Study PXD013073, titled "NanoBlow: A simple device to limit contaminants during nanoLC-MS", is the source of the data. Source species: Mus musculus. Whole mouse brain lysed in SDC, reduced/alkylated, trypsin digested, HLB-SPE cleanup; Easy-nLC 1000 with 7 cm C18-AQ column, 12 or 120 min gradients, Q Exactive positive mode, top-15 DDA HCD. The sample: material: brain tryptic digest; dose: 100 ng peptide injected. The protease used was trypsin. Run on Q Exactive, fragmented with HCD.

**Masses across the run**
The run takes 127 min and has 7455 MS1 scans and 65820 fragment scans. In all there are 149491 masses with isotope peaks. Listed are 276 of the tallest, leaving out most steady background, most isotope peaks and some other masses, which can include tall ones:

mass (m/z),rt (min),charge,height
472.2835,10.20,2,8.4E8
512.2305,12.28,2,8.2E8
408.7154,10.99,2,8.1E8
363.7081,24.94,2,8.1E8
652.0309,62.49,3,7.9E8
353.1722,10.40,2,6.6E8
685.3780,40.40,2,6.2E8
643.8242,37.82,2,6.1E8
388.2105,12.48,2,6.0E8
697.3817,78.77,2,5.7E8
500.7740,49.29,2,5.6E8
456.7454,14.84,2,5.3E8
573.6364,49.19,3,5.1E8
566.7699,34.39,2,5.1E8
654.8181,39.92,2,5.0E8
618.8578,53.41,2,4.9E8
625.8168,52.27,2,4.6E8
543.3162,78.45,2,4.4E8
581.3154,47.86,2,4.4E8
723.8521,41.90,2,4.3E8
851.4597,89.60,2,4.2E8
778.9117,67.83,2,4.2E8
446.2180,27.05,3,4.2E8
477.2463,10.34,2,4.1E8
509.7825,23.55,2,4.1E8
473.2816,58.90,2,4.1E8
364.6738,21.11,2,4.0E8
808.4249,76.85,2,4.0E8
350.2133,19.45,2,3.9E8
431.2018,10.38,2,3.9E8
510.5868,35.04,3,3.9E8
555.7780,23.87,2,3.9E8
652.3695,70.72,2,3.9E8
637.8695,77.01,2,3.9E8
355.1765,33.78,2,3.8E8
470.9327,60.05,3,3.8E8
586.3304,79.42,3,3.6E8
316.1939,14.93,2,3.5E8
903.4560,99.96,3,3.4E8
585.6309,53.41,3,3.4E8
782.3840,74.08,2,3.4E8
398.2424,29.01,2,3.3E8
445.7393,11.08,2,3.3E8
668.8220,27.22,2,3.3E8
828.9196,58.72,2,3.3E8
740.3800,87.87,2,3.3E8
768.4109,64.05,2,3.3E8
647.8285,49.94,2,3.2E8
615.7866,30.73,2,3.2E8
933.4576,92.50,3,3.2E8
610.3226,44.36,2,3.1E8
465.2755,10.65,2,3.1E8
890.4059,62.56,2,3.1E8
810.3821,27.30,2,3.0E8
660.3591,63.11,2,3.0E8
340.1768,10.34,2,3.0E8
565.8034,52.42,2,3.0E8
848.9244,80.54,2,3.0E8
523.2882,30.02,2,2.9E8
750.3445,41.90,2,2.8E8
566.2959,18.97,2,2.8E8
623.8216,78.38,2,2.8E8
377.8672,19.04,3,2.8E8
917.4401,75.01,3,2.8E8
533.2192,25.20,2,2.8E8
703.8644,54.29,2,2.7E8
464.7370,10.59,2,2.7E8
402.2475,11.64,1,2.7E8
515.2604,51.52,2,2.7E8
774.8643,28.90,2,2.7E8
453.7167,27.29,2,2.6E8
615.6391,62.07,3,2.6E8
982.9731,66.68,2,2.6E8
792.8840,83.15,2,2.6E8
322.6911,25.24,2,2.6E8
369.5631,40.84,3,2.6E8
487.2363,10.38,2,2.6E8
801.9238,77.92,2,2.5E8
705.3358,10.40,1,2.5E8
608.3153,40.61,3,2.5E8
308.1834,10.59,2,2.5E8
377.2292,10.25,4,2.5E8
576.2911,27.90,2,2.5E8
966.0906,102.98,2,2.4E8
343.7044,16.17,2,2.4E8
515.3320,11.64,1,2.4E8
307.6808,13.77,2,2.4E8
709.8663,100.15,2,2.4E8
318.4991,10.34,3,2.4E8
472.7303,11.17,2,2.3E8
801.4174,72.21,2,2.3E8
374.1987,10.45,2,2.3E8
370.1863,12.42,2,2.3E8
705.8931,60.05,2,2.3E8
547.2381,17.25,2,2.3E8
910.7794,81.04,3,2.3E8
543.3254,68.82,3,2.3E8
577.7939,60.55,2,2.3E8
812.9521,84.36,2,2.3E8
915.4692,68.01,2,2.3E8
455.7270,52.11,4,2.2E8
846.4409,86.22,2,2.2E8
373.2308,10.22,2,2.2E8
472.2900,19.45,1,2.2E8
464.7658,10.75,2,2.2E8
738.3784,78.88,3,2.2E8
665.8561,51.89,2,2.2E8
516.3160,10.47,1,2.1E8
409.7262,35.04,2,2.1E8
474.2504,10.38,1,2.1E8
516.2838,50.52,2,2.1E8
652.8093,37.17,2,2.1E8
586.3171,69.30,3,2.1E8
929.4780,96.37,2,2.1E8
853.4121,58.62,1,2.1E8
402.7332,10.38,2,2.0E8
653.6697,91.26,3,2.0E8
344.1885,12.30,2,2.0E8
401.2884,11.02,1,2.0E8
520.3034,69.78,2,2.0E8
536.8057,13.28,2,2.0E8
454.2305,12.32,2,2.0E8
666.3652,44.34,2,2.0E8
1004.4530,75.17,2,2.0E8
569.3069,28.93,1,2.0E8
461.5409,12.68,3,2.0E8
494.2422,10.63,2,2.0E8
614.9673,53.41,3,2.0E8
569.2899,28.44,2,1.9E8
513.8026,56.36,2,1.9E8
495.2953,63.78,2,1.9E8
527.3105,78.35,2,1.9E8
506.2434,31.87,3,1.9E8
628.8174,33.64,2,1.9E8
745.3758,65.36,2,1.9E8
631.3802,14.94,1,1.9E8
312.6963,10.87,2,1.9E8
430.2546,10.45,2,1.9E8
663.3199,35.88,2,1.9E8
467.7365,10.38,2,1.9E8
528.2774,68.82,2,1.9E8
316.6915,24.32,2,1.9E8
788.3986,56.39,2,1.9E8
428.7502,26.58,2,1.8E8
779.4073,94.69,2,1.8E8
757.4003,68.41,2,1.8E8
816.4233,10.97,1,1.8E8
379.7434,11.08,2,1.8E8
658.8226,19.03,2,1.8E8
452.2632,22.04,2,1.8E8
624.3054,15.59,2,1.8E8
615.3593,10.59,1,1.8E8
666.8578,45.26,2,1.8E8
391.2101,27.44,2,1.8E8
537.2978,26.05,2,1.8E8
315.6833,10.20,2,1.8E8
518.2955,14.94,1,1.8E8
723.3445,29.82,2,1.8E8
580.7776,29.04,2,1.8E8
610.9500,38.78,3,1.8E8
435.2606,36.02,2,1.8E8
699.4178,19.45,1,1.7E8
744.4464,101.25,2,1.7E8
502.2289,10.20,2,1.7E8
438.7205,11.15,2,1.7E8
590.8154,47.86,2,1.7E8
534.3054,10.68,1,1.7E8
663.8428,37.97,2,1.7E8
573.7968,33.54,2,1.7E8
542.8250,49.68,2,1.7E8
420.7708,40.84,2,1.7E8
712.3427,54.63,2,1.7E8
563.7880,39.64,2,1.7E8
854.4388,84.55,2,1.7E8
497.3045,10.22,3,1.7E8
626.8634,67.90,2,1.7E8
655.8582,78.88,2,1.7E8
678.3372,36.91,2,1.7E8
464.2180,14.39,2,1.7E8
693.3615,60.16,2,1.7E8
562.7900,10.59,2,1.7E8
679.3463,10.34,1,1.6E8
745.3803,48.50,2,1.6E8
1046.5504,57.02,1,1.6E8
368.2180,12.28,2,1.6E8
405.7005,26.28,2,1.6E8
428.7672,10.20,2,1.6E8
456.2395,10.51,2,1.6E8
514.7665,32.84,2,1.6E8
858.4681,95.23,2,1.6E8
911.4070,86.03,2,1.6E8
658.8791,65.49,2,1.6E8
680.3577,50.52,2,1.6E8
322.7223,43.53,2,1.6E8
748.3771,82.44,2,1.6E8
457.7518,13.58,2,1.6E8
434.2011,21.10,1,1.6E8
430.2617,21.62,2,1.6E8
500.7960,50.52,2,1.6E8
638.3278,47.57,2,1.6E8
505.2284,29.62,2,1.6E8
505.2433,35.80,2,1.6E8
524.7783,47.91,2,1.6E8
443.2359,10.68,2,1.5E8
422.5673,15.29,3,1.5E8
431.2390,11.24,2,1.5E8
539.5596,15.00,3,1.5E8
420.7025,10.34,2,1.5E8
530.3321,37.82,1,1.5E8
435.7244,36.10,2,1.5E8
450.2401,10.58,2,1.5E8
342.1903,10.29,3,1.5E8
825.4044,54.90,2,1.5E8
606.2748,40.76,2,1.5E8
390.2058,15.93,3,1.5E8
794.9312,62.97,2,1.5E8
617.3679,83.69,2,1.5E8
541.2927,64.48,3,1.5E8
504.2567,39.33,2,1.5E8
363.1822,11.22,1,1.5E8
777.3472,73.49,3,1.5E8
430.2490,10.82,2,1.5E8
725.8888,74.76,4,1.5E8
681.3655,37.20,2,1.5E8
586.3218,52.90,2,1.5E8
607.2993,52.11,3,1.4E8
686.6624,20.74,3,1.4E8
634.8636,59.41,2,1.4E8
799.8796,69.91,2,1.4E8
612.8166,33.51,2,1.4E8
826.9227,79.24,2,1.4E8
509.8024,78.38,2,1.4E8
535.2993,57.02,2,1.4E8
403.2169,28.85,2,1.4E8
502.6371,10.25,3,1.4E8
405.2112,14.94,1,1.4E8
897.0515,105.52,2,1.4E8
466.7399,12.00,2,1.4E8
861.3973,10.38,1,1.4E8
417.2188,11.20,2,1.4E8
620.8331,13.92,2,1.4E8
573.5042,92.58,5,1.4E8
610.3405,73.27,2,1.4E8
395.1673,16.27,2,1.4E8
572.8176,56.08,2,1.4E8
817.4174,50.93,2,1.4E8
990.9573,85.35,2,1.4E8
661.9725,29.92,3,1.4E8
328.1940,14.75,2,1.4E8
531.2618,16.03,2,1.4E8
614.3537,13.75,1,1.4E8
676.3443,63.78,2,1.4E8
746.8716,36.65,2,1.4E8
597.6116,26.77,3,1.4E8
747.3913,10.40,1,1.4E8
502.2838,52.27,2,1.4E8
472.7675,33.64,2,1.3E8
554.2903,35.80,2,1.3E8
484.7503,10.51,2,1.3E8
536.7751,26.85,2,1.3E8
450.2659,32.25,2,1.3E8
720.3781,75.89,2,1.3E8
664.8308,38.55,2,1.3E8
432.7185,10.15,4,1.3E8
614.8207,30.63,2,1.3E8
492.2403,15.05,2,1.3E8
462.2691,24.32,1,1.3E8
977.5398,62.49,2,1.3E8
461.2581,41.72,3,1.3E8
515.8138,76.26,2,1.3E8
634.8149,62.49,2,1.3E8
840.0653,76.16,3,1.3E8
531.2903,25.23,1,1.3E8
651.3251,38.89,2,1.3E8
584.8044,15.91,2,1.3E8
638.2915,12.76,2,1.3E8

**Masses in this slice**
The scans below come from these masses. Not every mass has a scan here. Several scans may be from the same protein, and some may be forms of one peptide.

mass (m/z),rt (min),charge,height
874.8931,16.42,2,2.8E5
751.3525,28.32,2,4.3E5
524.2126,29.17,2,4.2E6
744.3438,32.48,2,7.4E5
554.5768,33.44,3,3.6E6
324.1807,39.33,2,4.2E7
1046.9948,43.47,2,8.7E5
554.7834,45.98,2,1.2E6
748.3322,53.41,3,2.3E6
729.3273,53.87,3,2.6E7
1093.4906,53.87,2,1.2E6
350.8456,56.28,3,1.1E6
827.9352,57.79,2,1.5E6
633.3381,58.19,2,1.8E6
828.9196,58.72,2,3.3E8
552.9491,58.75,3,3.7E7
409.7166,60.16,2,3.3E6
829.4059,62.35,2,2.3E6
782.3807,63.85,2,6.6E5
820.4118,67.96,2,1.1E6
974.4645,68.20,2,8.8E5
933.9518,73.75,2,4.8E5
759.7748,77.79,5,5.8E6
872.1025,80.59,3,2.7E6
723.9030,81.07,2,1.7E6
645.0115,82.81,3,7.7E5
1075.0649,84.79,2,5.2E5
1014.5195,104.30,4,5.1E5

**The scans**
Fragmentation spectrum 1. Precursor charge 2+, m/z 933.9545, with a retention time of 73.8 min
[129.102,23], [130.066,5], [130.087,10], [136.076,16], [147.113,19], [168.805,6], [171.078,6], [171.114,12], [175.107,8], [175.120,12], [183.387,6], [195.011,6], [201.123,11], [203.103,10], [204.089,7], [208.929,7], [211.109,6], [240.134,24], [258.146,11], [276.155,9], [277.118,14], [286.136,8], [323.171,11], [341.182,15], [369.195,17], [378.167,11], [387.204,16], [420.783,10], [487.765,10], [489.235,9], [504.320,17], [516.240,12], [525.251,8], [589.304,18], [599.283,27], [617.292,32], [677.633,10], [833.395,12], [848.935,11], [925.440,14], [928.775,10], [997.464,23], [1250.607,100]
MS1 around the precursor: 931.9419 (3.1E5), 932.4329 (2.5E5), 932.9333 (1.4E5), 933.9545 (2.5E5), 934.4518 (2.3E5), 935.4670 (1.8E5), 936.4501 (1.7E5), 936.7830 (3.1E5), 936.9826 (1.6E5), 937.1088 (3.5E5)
Fragment annotation:
147.113 y1+
276.155 y2+
997.464 y8+
1250.607 y11+
240.134 b2+
387.204 b3+
516.240 b4+
617.292 b5+
129.102 y1-H2O+
130.087 y1-NH3+
258.146 y2-H2O+
369.195 b3-H2O+
599.283 b5-H2O+
925.440 parent-NH3++
277.118 internal-FE
378.167 internal-FET
Likeliest peptide: (-17.03)-QKFETPGVMQFSVEEK (90%)
Protein: 2-oxoglutarate dehydrogenase-like, mitochondrial (Ogdhl, B2RXT3)

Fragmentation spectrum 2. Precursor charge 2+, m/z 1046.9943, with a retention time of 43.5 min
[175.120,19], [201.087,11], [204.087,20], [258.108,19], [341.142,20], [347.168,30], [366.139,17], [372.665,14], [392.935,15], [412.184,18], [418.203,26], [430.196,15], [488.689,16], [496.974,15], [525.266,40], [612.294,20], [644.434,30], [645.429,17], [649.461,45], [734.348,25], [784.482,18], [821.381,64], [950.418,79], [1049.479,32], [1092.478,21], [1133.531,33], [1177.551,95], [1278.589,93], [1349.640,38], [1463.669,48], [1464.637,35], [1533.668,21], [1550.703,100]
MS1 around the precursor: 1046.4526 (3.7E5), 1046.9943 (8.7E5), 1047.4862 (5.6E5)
Fragment annotation:
175.120 y1+
347.168 y3+
418.203 y4+
734.348 y7+
821.381 y8+
950.418 y9+
1049.479 y10+
1177.551 y12+
1278.589 y13+
1349.640 y14+
1463.669 y15+
1550.703 y16+
201.087 b2+
258.108 b3+
430.196 b5+
1533.668 y16-NH3+
412.184 b5-H2O+
525.266 b6-H2O+
612.294 b7-H2O+
Likeliest peptide: AEGATLSNATGAVESTSQAGDR (99%)
Protein: Protein kinase C and casein kinase substrate in neurons protein 1 (Pacsin1, Q61644)

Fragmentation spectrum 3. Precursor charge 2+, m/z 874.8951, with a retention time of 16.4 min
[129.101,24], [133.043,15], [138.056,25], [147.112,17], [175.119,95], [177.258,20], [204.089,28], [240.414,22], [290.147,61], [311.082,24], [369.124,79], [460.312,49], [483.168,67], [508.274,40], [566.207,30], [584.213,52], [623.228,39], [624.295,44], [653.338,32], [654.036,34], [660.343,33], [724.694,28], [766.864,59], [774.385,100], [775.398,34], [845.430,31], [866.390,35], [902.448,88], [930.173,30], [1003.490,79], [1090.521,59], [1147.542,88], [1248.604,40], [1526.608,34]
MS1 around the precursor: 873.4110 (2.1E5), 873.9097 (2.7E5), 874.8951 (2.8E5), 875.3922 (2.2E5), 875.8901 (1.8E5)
Fragment annotation:
175.119 y1+
660.343 y7+
774.385 y9+
845.430 y10+
902.448 y11+
1003.490 y12+
1090.521 y13+
1147.542 y14+
1248.604 y15+
369.124 b3-H2O+
483.168 b5-H2O+
584.213 b6-H2O+
133.043 imm. C(cam)
Likeliest peptide: EPC(+57.02)GGTGSTGAGGGTNGGVR (90%)
Protein: Hyaluronan and proteoglycan link protein 4 (Hapln4, Q80WM4)

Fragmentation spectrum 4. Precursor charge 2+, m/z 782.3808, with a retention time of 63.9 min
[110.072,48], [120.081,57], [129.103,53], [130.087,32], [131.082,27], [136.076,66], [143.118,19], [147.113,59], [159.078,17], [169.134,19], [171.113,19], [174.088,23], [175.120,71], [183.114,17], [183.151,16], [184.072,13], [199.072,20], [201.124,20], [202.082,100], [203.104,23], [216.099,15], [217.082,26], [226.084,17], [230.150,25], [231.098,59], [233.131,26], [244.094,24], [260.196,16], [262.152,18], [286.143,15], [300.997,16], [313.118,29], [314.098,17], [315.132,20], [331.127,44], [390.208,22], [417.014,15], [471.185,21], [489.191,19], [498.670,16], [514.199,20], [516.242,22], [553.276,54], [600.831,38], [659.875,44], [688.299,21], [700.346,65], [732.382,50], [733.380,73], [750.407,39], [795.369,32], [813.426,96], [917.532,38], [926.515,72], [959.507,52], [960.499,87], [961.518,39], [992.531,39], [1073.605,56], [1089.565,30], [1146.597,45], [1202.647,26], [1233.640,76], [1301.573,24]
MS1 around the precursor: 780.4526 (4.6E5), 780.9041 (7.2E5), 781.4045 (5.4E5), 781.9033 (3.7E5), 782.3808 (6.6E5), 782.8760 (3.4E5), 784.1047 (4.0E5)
Fragment annotation:
175.120 y1+
262.152 y2+
390.208 y3+
553.276 y4+
700.346 y5+
813.426 y6+
926.515 y7+
1089.565 y8+
1146.597 y9+
1233.640 y10+
202.082 b2+
331.127 b3+
184.072 b2-H2O+
313.118 b3-H2O+
314.098 b3-NH3+
174.088 a2+
120.081 imm. F
136.076 imm. Y
Likeliest peptide: NSESGYILFYQSR (99%)
Protein: Ubiquitin carboxyl-terminal hydrolase 46 (Usp46, P62069) (or a close relative)

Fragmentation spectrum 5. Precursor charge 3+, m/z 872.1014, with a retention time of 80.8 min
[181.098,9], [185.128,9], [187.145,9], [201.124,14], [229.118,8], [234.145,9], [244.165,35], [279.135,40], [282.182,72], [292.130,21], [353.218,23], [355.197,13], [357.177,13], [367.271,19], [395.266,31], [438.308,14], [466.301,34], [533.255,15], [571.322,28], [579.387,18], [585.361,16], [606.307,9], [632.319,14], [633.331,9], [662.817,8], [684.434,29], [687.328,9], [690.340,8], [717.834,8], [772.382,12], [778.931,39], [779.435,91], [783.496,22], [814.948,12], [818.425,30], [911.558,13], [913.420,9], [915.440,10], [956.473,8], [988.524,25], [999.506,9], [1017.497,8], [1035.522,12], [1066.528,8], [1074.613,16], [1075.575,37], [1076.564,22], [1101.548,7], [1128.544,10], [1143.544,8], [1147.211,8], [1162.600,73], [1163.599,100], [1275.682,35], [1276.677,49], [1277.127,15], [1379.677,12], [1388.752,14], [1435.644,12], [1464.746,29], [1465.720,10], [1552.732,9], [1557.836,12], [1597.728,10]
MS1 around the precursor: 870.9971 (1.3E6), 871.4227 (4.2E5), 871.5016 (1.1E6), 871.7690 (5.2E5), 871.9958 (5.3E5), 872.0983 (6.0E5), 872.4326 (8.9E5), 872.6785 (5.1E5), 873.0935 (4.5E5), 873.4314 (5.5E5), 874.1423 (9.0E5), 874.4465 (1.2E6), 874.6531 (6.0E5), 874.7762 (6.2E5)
Fragment annotation:
585.361 y5+
1075.575 y9+
1162.600 y10+
1275.682 y11+
355.197 y3-H2O+
717.834 b12-NH3++
1163.599 y10+ isotope
1276.677 y11+ isotope
Likeliest peptide: KGM(+15.99)DYLFSQHDLSFLDDVIPEK with an M+1 precursor (40%); or KGMDYLFSQH(+15.99)DLSFLDDVIPEK with an M+1 precursor (15%); or anything else (45%)
Protein: Electrogenic sodium bicarbonate cotransporter 1 (Slc4a4, O88343), if the peptide is right

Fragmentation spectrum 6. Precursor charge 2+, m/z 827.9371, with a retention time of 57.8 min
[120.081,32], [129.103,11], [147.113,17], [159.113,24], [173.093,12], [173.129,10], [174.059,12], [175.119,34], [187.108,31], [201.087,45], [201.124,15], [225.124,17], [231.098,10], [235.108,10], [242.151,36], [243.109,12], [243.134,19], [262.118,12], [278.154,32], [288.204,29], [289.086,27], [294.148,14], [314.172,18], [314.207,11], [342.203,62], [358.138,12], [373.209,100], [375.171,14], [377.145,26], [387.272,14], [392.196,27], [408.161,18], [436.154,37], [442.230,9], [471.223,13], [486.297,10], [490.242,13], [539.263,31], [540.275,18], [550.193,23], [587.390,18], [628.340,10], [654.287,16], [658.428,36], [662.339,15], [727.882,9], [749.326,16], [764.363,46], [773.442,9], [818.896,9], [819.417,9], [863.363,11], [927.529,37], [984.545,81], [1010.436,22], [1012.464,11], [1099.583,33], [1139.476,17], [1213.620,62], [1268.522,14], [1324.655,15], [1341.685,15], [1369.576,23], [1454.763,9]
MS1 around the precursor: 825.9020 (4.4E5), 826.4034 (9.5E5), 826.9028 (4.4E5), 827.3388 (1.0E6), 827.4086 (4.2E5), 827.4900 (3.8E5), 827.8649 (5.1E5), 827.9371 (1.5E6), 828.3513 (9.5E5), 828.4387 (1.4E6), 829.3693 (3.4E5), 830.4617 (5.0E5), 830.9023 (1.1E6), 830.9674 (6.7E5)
Fragment annotation:
175.119 y1+
288.204 y2+
387.272 y3+
587.390 y5+
658.428 y6+
927.529 y9+
984.545 y10+
1099.583 y11+
1213.620 y12+
1341.685 y13+
1454.763 y14+
727.882 y14++
201.087 b2+
314.172 b3+
442.230 b4+
1324.655 y13-NH3+
662.339 y13-H2O++
173.093 a2+
819.417 parent-NH3++
358.138 internal-QND
471.223 internal-LQND
Likeliest peptide: AELQNDGPGDASLVLR (90%)
Protein: Hyaluronan and proteoglycan link protein 4 (Hapln4, Q80WM4)

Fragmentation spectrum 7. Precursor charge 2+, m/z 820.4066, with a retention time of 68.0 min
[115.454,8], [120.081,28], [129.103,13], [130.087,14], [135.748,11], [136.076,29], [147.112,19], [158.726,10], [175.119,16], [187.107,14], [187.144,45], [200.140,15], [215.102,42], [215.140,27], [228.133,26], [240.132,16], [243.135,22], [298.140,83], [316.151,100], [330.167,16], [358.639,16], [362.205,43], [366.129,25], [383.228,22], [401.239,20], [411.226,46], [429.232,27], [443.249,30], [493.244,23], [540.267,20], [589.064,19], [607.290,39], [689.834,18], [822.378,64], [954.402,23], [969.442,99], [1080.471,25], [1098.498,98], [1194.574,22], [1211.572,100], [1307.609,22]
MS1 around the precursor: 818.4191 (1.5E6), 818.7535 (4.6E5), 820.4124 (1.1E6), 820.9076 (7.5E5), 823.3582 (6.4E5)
Fragment annotation:
147.112 y1+
362.205 y3+
493.244 y4+
607.290 y5+
822.378 y7+
969.442 y8+
1098.498 y9+
1211.572 y10+
215.102 b2+
316.151 b3+
429.232 b4+
129.103 y1-H2O+
130.087 y1-NH3+
1080.471 y9-H2O+
298.140 b3-H2O+
411.226 b4-H2O+
187.107 a2+
401.239 a4+
187.144 internal-TI-CO
215.140 internal-TI
243.135 internal-LE
330.167 internal-DTI
443.249 internal-DTIL
120.081 imm. F
Likeliest peptide: VDTILEFSQNMNTK (99%)
Protein: Exportin-1 (Xpo1, Q6P5F9)

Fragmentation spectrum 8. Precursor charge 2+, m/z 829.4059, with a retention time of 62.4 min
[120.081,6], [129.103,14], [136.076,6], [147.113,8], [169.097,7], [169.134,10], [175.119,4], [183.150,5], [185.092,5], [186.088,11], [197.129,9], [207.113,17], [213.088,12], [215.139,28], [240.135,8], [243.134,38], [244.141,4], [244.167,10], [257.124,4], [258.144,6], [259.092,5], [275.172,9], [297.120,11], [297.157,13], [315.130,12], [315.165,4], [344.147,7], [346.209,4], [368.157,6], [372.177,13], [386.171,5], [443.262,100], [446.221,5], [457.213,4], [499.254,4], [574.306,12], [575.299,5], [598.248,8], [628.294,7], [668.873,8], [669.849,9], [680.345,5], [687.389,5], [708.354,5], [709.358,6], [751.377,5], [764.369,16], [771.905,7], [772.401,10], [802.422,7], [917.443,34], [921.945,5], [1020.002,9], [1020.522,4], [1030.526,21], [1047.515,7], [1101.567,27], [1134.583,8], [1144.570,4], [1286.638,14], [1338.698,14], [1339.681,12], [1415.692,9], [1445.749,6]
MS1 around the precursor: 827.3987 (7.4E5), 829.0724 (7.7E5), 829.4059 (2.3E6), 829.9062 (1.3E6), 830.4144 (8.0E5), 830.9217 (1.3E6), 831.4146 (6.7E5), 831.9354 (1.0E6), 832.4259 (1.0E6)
Fragment annotation:
147.113 y1+
275.172 y2+
346.209 y3+
443.262 y4+
574.306 y5+
687.389 y6+
802.422 y7+
917.443 y8+
1030.526 y9+
1101.567 y10+
1286.638 y12+
1415.692 y13+
708.354 y13++
243.134 b2+
372.177 b3+
628.294 b6+
129.103 y1-H2O+
258.144 y2-NH3+
215.139 a2+
169.097 internal-PA
186.088 internal-GQ
257.124 internal-GQA
259.092 internal-EQ(+0.98)
297.157 internal-PAQ
315.130 internal-Q(+0.98)GQ
344.147 internal-IDD
386.171 internal-Q(+0.98)GQA
457.213 internal-DLMP
244.141 b2+ isotope
Likeliest peptide: LEQ(+0.98)GQAIDDLMPAQK (99%)
Protein: Creatine kinase B-type (Ckb, Q04447)

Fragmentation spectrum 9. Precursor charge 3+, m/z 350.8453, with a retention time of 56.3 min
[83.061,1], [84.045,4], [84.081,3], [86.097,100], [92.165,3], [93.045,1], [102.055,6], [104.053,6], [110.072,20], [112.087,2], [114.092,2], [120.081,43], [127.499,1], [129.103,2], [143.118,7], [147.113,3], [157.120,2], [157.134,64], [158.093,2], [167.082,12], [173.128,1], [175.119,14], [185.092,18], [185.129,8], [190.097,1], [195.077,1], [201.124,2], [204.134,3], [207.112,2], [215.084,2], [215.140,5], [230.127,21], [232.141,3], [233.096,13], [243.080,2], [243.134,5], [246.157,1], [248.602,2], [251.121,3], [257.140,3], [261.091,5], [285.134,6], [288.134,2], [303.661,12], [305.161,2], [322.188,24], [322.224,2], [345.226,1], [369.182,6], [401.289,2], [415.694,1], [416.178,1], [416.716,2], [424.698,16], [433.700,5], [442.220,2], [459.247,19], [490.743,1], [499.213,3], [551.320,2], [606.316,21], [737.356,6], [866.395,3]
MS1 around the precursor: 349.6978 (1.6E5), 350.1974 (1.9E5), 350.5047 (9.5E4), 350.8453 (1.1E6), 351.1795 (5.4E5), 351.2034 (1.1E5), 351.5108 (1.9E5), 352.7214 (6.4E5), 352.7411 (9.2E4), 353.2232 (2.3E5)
Fragment annotation:
175.119 y1+
322.188 y2+
459.247 y3+
230.127 y3++
606.316 y4+
303.661 y4++
737.356 y5+
369.182 y5++
866.395 y6+
433.700 y6++
185.129 b2+
158.093 y1-NH3+
305.161 y2-NH3+
442.220 y3-NH3+
424.698 y6-H2O++
157.134 a2+
215.140 internal-IE-CO
233.096 internal-EM-CO
243.080 internal-EM-H2O
243.134 internal-IE
257.140 internal-FH-CO
261.091 internal-EM
285.134 internal-FH
416.178 internal-MFH
84.045 imm. E-H2O
86.097 imm. L/I
102.055 imm. E
104.053 imm. M
110.072 imm. H
112.087 imm. R-NH3
120.081 imm. F
Likeliest peptide: AIEMFHFR (99%)
Protein: Acyl-coenzyme A thioesterase 11 (Acot11, Q8VHQ9)

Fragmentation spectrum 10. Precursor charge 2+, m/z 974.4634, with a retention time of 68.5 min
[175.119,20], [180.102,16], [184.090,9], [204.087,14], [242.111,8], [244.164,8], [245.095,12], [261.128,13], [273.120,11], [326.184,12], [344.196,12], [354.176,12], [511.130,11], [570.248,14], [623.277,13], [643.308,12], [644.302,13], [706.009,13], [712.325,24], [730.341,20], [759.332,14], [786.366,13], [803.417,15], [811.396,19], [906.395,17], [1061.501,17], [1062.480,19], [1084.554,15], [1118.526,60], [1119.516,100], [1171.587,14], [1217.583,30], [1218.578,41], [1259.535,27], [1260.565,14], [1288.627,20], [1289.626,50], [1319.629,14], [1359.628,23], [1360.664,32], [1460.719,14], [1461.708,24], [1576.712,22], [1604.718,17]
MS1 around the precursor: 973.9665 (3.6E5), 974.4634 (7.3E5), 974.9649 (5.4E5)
Fragment annotation:
175.119 y1+
644.302 y6+
759.332 y7+
906.395 y8+
1062.480 y10+
1119.516 y11+
1218.578 y12+
1289.626 y13+
1360.664 y14+
1461.708 y15+
1576.712 y16+
273.120 b4+
730.341 b9+
354.176 b5-H2O+
570.248 b7-H2O+
712.325 b9-H2O+
811.396 b10-H2O+
1171.587 b14-H2O+
Likeliest peptide: GTGGVDTAAVGGVFDVSN(-17.03)ADR (70%); or anything else (30%)
Protein: Creatine kinase B-type (Ckb, Q04447), if the peptide is right

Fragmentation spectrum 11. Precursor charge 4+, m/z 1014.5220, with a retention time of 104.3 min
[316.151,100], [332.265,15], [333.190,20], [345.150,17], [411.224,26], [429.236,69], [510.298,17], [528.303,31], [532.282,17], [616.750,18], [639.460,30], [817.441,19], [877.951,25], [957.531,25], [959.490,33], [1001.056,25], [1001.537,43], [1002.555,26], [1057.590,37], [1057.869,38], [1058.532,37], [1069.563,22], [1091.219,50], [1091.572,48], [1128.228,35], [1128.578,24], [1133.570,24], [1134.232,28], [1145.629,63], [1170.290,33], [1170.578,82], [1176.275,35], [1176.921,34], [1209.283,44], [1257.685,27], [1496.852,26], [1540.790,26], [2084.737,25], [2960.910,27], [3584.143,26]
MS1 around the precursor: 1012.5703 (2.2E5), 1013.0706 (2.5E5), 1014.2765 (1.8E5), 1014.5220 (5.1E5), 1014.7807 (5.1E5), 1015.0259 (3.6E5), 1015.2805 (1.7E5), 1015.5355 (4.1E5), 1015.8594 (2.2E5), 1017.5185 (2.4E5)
Fragment annotation:
333.190 y3+
1145.629 y10+
957.531 y18++
1001.056 y19++
1057.590 y20++
1057.869 y29+++
1133.570 y31+++
1176.275 y32+++
1209.283 y33+++
316.151 b3+
429.236 b4+
528.303 b5+
411.224 b4-H2O+
510.298 b5-H2O+
Likeliest peptide: SVELVQQVDEDDAIYHVISPALSGNTKPQDFVILASR with an M+1 precursor (25%); or SVELVQ(+0.98)QVDEDDAIYHVISPALSGNTKPQDFVILASR (20%); or SVELVQQ(+0.98)VDEDDAIYHVISPALSGNTKPQDFVILASR (15%); or SVELVQQVDEDDAIYHVISPALSGN(+0.98)TKPQDFVILASR (15%); or anything else (25%)
Protein: Acyl-coenzyme A thioesterase 11 (Acot11, Q8VHQ9), if the peptide is right

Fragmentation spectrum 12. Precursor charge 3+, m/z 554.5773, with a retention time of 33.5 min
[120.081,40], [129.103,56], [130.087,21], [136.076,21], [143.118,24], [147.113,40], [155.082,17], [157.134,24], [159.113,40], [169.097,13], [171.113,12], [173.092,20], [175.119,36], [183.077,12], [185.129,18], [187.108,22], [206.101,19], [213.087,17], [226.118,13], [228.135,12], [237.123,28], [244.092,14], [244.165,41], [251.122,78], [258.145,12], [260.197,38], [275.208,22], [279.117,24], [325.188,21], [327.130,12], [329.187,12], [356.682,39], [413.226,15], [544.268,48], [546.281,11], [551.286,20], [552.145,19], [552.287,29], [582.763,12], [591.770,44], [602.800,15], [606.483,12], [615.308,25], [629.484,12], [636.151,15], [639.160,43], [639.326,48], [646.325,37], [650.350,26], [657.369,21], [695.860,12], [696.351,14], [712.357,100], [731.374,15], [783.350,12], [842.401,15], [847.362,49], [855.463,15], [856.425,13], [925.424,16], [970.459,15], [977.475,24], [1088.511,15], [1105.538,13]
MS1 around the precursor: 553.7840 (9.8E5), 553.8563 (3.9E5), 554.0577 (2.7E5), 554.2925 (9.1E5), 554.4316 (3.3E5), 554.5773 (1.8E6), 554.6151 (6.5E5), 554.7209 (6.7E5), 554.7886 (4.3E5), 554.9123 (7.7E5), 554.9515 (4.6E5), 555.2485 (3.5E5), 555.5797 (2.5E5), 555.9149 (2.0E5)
Fragment annotation:
175.119 y1+
413.226 y3+
544.268 y4+
615.308 y5+
712.357 y6+
356.682 y6++
970.459 y9+
591.770 y11++
279.117 b2+
582.763 y11-H2O++
251.122 a2+
327.130 internal-NPD
120.081 imm. F
Likeliest peptide: MFSNPDNGSPAMTHR (99%)
Protein: Electrogenic sodium bicarbonate cotransporter 1 (Slc4a4, O88343)

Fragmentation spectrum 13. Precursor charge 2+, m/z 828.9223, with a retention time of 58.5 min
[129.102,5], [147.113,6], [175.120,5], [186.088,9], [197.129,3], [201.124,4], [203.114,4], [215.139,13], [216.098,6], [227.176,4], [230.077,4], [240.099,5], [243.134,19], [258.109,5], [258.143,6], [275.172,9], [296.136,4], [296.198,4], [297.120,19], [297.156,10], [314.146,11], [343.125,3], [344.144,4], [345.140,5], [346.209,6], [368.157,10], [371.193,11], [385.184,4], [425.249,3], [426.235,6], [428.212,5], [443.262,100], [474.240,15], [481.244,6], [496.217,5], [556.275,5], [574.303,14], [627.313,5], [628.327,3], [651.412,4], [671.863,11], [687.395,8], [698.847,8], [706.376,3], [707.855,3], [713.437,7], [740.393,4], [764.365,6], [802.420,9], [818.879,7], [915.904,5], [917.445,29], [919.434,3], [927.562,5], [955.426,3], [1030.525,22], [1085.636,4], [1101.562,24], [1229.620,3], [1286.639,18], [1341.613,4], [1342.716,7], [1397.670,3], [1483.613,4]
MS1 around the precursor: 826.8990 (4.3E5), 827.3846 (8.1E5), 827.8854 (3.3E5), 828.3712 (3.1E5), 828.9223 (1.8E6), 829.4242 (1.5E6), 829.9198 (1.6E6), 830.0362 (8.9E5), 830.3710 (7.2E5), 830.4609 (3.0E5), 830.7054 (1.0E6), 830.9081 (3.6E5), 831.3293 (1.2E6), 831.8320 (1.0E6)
Against scan 8, the neutral mass is about 0.97 Da lighter. The peaks in common include that scan's y4+, y5+, y6+, y7+, y8+, y9+, y10+ and y12+. Shifted by that mass, divided by the ion's charge: scan 8's b6+ to 627.313, y13++ to 707.855.
Fragment annotation:
147.113 y1+
275.172 y2+
346.209 y3+
443.262 y4+
574.303 y5+
687.395 y6+
802.420 y7+
917.445 y8+
1030.525 y9+
1101.562 y10+
1229.620 y11+
1286.639 y12+
707.855 y13++
243.134 b2+
371.193 b3+
428.212 b4+
556.275 b5+
627.313 b6+
740.393 b7+
129.102 y1-H2O+
258.143 y2-NH3+
425.249 y4-H2O+
426.235 y4-NH3+
1397.670 y13-NH3+
698.847 y13-H2O++
215.139 a2+
186.088 internal-QG
240.099 internal-EQ-H2O
258.109 internal-EQ
297.156 internal-PAQ
314.146 internal-QGQ
344.144 internal-IDD
385.184 internal-QGQA
Likeliest peptide: LEQGQAIDDLMPAQK (99%)
Protein: Creatine kinase B-type (Ckb, Q04447)
Likely co-fragmented peptide: NDSPC(+57.02)GTTIGPILASR (2+), giving y1+ 175.120, b2+ 230.077, y7+ 713.437, y9+ 927.562, y11+ 1085.636, y13+ 1342.716

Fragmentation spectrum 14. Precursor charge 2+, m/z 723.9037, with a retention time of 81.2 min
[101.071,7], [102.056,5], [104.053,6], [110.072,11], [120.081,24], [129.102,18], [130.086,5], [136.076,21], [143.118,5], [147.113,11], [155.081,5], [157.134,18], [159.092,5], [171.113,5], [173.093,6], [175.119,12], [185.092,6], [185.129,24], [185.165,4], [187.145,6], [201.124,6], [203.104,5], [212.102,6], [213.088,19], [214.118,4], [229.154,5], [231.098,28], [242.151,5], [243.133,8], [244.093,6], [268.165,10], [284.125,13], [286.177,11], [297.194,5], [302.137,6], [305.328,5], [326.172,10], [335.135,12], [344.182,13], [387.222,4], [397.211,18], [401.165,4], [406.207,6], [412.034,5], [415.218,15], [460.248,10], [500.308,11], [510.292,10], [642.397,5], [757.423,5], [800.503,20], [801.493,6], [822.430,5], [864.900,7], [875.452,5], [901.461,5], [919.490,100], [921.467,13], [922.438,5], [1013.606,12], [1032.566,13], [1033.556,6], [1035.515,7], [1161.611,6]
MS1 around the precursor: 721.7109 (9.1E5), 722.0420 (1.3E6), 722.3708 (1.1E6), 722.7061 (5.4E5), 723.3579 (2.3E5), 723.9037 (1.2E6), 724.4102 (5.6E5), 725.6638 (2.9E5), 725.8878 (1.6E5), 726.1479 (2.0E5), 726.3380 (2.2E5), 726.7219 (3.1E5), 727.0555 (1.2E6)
Fragment annotation:
147.113 y1+
822.430 y7+
919.490 y8+
460.248 y8++
1032.566 y9+
1161.611 y10+
185.129 b2+
286.177 b3+
415.218 b4+
129.102 y1-H2O+
130.086 y1-NH3+
201.124 y2-NH3+
901.461 y8-H2O+
268.165 b3-H2O+
397.211 b4-H2O+
510.292 b5-H2O+
157.134 a2+
387.222 a4+
155.081 internal-AT-H2O
173.093 internal-AT
185.092 internal-PD-CO
203.104 internal-TE-CO
213.088 internal-PD
231.098 internal-TE
243.133 internal-EL
284.125 internal-ATE-H2O
302.137 internal-ATE
326.172 internal-LPD
344.182 internal-TEL
101.071 imm. Q
102.056 imm. E
120.081 imm. F
Likeliest peptide: LATELPDLFQTAK (99%)
Protein: Tight junction protein 2 (Tjp2, Q9Z0U1)

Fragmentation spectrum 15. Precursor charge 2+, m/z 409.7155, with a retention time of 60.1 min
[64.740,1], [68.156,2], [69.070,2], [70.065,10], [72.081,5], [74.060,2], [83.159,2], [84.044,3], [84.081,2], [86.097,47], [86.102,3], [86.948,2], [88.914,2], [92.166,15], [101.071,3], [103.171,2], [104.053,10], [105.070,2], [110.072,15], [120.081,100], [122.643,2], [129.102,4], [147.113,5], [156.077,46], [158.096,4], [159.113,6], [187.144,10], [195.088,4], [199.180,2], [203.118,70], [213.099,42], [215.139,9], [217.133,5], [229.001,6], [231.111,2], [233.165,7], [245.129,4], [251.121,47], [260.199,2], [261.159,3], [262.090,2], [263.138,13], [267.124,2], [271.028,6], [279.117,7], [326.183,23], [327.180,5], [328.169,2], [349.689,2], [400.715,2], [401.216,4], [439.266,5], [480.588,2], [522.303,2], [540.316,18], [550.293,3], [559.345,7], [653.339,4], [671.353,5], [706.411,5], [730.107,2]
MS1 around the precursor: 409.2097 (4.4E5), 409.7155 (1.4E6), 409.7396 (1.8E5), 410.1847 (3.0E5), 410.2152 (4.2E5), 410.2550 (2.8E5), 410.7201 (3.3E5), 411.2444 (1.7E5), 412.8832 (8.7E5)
Fragment annotation:
156.077 y1+
213.099 y2+
326.183 y3+
439.266 y4+
540.316 y5+
671.353 y6+
279.117 b2+
195.088 y2-H2O+
522.303 y5-H2O+
653.339 y6-H2O+
327.180 y6-H2O++
251.121 a2+
400.715 parent-H2O++
187.144 internal-TL-CO
215.139 internal-TL
74.060 imm. T
86.097 imm. L/I
104.053 imm. M
110.072 imm. H
120.081 imm. F
Likeliest peptide: FMTLLGH (99%)
Protein: 2-oxoglutarate dehydrogenase-like, mitochondrial (Ogdhl, B2RXT3)

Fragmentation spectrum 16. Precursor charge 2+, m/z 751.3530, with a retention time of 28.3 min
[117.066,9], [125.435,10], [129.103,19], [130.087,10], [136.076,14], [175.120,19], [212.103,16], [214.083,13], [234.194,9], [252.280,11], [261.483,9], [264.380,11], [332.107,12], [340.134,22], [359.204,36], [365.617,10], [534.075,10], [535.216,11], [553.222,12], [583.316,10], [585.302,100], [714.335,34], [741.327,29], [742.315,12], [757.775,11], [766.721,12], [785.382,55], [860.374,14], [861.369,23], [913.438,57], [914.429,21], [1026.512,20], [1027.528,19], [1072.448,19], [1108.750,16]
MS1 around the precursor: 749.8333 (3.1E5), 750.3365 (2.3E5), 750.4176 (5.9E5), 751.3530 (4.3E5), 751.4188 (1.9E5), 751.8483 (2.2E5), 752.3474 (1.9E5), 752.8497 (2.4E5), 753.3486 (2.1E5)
Fragment annotation:
175.120 y1+
359.204 y3+
585.302 y5+
714.335 y6+
785.382 y7+
913.438 y8+
1026.512 y9+
214.083 b3-H2O+
117.066 a2+
332.107 internal-SDE
Likeliest peptide: GSSDELQAEPEPSR (90%)
Protein: Discs large MAGUK scaffold protein 1 (Dlg1, D3Z3B8)

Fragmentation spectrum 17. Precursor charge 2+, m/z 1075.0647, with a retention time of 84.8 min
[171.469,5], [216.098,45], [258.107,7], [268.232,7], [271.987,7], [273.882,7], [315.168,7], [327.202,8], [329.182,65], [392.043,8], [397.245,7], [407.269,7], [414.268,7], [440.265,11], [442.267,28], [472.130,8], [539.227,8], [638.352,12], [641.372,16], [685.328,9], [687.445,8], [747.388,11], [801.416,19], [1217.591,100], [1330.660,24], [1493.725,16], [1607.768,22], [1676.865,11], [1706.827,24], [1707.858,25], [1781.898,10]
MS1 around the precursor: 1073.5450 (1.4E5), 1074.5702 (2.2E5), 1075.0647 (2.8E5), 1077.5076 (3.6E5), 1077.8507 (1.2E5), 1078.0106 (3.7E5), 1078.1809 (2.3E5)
Fragment annotation: no ion series assigned
Likeliest peptide: unknown

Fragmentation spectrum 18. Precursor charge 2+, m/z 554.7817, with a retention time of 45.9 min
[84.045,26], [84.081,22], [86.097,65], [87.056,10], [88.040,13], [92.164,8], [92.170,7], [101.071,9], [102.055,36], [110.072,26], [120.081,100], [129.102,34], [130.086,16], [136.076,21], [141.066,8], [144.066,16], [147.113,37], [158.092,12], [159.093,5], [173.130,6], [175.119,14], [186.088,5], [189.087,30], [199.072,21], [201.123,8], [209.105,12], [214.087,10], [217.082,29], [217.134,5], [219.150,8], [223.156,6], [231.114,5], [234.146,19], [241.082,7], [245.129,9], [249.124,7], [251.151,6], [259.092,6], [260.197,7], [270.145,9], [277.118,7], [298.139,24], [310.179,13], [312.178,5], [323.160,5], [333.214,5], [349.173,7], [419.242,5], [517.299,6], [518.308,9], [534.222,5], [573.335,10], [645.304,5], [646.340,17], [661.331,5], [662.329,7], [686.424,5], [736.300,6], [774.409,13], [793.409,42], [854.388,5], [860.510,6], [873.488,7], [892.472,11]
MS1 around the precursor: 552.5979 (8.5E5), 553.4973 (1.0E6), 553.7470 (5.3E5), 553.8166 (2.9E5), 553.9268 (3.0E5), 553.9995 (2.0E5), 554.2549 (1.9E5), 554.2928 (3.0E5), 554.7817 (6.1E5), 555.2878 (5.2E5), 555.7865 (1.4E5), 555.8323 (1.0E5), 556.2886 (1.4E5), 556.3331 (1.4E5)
Fragment annotation:
147.113 y1+
260.197 y2+
517.299 y4+
646.340 y5+
793.409 y6+
892.472 y7+
217.082 b2+
129.102 y1-H2O+
130.086 y1-NH3+
199.072 b2-H2O+
298.139 b3-H2O+
88.040 a1+
189.087 a2+
173.130 internal-TV-CO
201.123 internal-TV
241.082 internal-EE-H2O
249.124 internal-FE-CO
259.092 internal-EE
277.118 internal-FE
534.222 internal-FEEQ
84.045 imm. E-H2O
84.081 imm. K-NH3
86.097 imm. L/I
101.071 imm. Q
102.055 imm. E
120.081 imm. F
Likeliest peptide: DTVFEEQIK (99%)
Protein: Unconventional myosin-Va (Myo5a, Q99104)

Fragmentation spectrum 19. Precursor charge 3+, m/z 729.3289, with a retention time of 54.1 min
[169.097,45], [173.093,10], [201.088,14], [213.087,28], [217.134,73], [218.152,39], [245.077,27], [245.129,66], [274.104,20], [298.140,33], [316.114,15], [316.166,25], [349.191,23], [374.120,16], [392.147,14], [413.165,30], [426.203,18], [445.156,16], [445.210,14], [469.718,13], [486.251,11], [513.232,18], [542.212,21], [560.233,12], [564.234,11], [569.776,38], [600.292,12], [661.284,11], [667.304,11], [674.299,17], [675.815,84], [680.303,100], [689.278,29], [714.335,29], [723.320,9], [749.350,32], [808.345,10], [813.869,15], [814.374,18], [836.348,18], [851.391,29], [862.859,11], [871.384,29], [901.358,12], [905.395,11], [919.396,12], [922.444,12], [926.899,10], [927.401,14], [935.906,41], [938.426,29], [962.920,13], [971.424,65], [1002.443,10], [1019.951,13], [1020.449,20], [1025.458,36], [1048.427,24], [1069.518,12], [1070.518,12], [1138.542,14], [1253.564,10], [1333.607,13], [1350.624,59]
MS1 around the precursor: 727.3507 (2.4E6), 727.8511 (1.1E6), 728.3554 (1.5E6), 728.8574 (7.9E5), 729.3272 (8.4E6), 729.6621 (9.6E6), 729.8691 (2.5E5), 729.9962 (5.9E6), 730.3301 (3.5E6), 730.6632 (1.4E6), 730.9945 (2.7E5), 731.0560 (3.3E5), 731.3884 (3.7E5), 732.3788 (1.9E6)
Fragment annotation:
218.152 y2+
349.191 y3+
486.251 y4+
600.292 y5+
714.335 y6+
851.391 y7+
426.203 y7++
938.426 y8+
469.718 y8++
1025.458 y9+
513.232 y9++
1138.542 y10+
569.776 y10++
1253.564 y11+
1350.624 y12+
675.815 y12++
749.350 y13++
813.869 y14++
871.384 y15++
935.906 y16++
971.424 y17++
1019.951 y18++
680.303 y18+++
245.129 b2+
316.166 b3+
445.210 b4+
560.233 b5+
689.278 b6+
836.348 b7+
1048.427 b9+
919.396 b16++
1333.607 y12-NH3+
667.304 y12-NH3++
926.899 y16-H2O++
927.401 y16-NH3++
962.920 y17-NH3++
217.134 a2+
661.284 a6+
723.320 parent-H2O+++
169.097 internal-PA
173.093 internal-AE-CO
201.088 internal-AE
213.087 internal-PD
245.077 internal-ED
298.140 internal-PAE
316.114 internal-AED
374.120 internal-EDE
392.147 internal-DEF
413.165 internal-PAED
445.156 internal-AEDE
542.212 internal-PAEDE
814.374 y14++ isotope
1020.449 y18++ isotope
Likeliest peptide: FPAEDEFPDLSSHNNHMAK (99%)
Protein: Creatine kinase B-type (Ckb, Q04447)

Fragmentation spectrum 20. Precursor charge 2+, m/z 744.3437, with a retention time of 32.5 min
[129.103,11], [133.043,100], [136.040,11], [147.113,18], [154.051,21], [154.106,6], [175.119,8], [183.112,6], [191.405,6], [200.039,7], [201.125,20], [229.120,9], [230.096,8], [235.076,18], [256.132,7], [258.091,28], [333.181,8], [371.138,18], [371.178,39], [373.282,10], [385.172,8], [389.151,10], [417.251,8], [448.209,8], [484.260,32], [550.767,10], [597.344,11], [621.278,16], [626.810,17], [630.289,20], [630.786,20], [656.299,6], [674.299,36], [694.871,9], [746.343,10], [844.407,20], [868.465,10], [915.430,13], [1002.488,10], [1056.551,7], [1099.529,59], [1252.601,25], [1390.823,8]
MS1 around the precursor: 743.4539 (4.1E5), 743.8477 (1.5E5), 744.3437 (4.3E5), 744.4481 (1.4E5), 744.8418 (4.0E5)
Fragment annotation:
147.113 y1+
333.181 y3+
448.209 y4+
674.299 y6+
844.407 y8+
915.430 y9+
1002.488 y10+
1099.529 y11+
630.289 y12++
229.120 b2+
389.151 b3+
129.103 y1-H2O+
656.299 y6-H2O+
621.278 y12-H2O++
371.138 b3-H2O+
201.125 a2+
256.132 internal-PSA
133.043 imm. C(cam)
630.786 y12++ isotope
Likeliest peptide: EVC(+57.02)PSAVAPEDGEK (99%)
Protein: Autophagy protein 5 (Atg5, Q99J83)

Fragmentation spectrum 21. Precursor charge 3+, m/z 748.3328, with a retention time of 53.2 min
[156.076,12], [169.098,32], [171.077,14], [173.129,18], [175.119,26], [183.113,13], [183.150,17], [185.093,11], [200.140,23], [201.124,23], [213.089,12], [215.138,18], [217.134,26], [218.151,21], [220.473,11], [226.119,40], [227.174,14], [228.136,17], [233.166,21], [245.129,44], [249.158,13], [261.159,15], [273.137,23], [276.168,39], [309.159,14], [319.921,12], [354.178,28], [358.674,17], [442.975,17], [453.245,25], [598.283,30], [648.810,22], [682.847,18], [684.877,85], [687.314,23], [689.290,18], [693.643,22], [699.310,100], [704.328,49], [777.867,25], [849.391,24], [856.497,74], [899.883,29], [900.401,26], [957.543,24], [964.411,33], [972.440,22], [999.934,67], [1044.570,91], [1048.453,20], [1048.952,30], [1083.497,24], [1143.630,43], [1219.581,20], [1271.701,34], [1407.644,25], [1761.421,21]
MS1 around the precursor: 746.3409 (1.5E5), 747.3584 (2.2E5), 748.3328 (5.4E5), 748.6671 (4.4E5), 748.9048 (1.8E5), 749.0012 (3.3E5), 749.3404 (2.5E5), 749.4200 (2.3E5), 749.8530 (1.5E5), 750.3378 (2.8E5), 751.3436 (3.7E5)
Fragment annotation:
218.151 y2+
598.283 y10++
1407.644 y12+
704.328 y12++
777.867 y13++
899.883 y15++
964.411 y16++
999.934 y17++
1048.453 y18++
699.310 y18+++
245.129 b2+
689.290 b6+
1048.952 b18++
200.140 y2-H2O+
201.124 y2-NH3+
217.134 a2+
Likeliest peptide: FPAEDEFPDLSSH(+57.02)NNHMAK (35%); or FPAEDEFPDLSSHNNH(+57.02)MAK (35%); or anything else (30%)
Protein: Creatine kinase B-type (Ckb, Q04447), if the peptide is right

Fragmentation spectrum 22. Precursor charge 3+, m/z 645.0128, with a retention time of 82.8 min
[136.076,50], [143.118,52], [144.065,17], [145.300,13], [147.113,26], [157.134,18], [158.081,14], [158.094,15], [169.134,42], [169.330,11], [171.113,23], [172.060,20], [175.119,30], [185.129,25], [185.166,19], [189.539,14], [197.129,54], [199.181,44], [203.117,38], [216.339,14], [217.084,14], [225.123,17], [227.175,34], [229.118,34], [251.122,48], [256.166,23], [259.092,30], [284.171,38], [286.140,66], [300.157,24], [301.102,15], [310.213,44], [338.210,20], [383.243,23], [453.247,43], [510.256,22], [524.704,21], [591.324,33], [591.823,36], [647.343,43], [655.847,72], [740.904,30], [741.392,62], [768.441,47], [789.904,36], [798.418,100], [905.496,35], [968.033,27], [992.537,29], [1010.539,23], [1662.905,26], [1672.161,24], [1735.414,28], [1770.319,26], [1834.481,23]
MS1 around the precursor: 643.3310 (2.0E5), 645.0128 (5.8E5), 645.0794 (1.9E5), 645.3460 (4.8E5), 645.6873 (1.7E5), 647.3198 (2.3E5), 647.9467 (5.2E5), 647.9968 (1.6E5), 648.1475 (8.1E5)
Fragment annotation:
147.113 y1+
284.171 y2+
383.243 y3+
768.441 y7+
905.496 y8+
453.247 y8++
591.324 y10++
655.847 y11++
740.904 y13++
798.418 y14++
225.123 b2+
338.210 b3+
510.256 b5+
647.343 y11-NH3++
789.904 y14-NH3++
1010.539 b9-H2O+
197.129 a2+
310.213 a3+
143.118 internal-GL-CO
171.113 internal-GL
199.181 internal-LI-CO
227.175 internal-LI
229.118 internal-ID
286.140 internal-IDG
300.157 internal-GLE
136.076 imm. Y
591.823 y10++ isotope
Likeliest peptide: (-17.03)-QLIDGLEYLHSQGIVHK (99%)
Protein: Serine/threonine-protein kinase STK11 (Stk11, Q9WTK7)

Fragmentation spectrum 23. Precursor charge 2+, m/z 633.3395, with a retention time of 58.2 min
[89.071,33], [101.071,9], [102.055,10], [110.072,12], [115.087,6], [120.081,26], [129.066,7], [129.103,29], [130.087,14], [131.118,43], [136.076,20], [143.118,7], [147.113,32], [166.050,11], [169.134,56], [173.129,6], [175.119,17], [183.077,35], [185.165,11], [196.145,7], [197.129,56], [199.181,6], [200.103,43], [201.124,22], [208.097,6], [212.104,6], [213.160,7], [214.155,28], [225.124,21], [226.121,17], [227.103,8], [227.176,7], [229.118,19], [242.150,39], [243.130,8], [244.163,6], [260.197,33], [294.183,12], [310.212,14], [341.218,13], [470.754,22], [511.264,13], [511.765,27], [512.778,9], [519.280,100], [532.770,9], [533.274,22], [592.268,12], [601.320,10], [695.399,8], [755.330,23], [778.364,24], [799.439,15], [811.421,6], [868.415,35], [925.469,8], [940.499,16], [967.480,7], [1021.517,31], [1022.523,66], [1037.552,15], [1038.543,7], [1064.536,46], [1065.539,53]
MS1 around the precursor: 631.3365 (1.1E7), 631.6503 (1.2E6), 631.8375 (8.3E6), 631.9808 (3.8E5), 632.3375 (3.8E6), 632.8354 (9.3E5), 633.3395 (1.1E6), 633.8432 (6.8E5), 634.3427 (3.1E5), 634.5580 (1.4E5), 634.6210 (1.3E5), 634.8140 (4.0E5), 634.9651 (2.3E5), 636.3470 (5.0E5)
Fragment annotation:
147.113 y1+
260.197 y2+
601.320 y5+
940.499 y8+
470.754 y8++
1037.552 y9+
519.280 y9++
229.118 b2+
129.103 y1-H2O+
130.087 y1-NH3+
201.124 a2+
102.055 imm. E
Likeliest peptide: VEPPELPEDLK (99%)
Protein: Protein THEM6 (Them6, Q80ZW2)

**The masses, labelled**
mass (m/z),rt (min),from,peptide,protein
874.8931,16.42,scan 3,EPC(+57.02)GGTGSTGAGGGTNGGVR,Hapln4
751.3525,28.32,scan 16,GSSDELQAEPEPSR,Dlg1
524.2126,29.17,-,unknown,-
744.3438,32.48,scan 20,EVC(+57.02)PSAVAPEDGEK,Atg5
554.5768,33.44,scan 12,MFSNPDNGSPAMTHR,Slc4a4
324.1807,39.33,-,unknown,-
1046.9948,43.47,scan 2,AEGATLSNATGAVESTSQAGDR,Pacsin1
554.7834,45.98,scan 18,DTVFEEQIK,Myo5a
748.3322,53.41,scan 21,FPAEDEFPDLSSH(+57.02)NNHMAK (only a guess),"Ckb, if the peptide is right"
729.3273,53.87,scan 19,FPAEDEFPDLSSHNNHMAK,Ckb
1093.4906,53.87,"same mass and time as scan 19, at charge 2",FPAEDEFPDLSSHNNHMAK,Ckb
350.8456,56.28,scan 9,AIEMFHFR,Acot11
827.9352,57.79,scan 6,AELQNDGPGDASLVLR,Hapln4
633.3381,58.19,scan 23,VEPPELPEDLK,Them6
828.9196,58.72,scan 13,LEQGQAIDDLMPAQK,Ckb
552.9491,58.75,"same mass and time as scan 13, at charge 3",LEQGQAIDDLMPAQK,Ckb
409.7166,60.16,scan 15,FMTLLGH,Ogdhl
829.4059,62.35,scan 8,LEQ(+0.98)GQAIDDLMPAQK,Ckb
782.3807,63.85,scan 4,NSESGYILFYQSR,Usp46 (or a close relative)
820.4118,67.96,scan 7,VDTILEFSQNMNTK,Xpo1
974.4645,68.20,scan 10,GTGGVDTAAVGGVFDVSN(-17.03)ADR (uncertain),"Ckb, if the peptide is right"
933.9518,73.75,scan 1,(-17.03)-QKFETPGVMQFSVEEK,Ogdhl
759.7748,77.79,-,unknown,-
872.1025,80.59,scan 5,KGM(+15.99)DYLFSQHDLSFLDDVIPEK with an M+1 precursor (only a guess),"Slc4a4, if the peptide is right"
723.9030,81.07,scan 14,LATELPDLFQTAK,Tjp2
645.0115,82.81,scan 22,(-17.03)-QLIDGLEYLHSQGIVHK,Stk11
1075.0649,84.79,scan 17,unknown,-
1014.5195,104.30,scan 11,SVELVQQVDEDDAIYHVISPALSGNTKPQDFVILASR with an M+1 precursor (only a guess),"Acot11, if the peptide is right"

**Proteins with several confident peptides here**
- Scans 1 and 15: 2 peptides of 2-oxoglutarate dehydrogenase-like, mitochondrial (Ogdhl, B2RXT3). These scans cover residues 223-238 and 959-965 of its 1010 residues.
- Scans 3 and 6: 2 peptides of Hyaluronan and proteoglycan link protein 4 (Hapln4, Q80WM4). These scans cover residues 117-132 and 229-248 of its 400 residues.
- Scans 8, 13 and 19: 2 peptides of Creatine kinase B-type (Ckb, Q04447). These scans cover residues 14-32 and 367-381 of its 381 residues. Scans 10 and 21 may belong here too.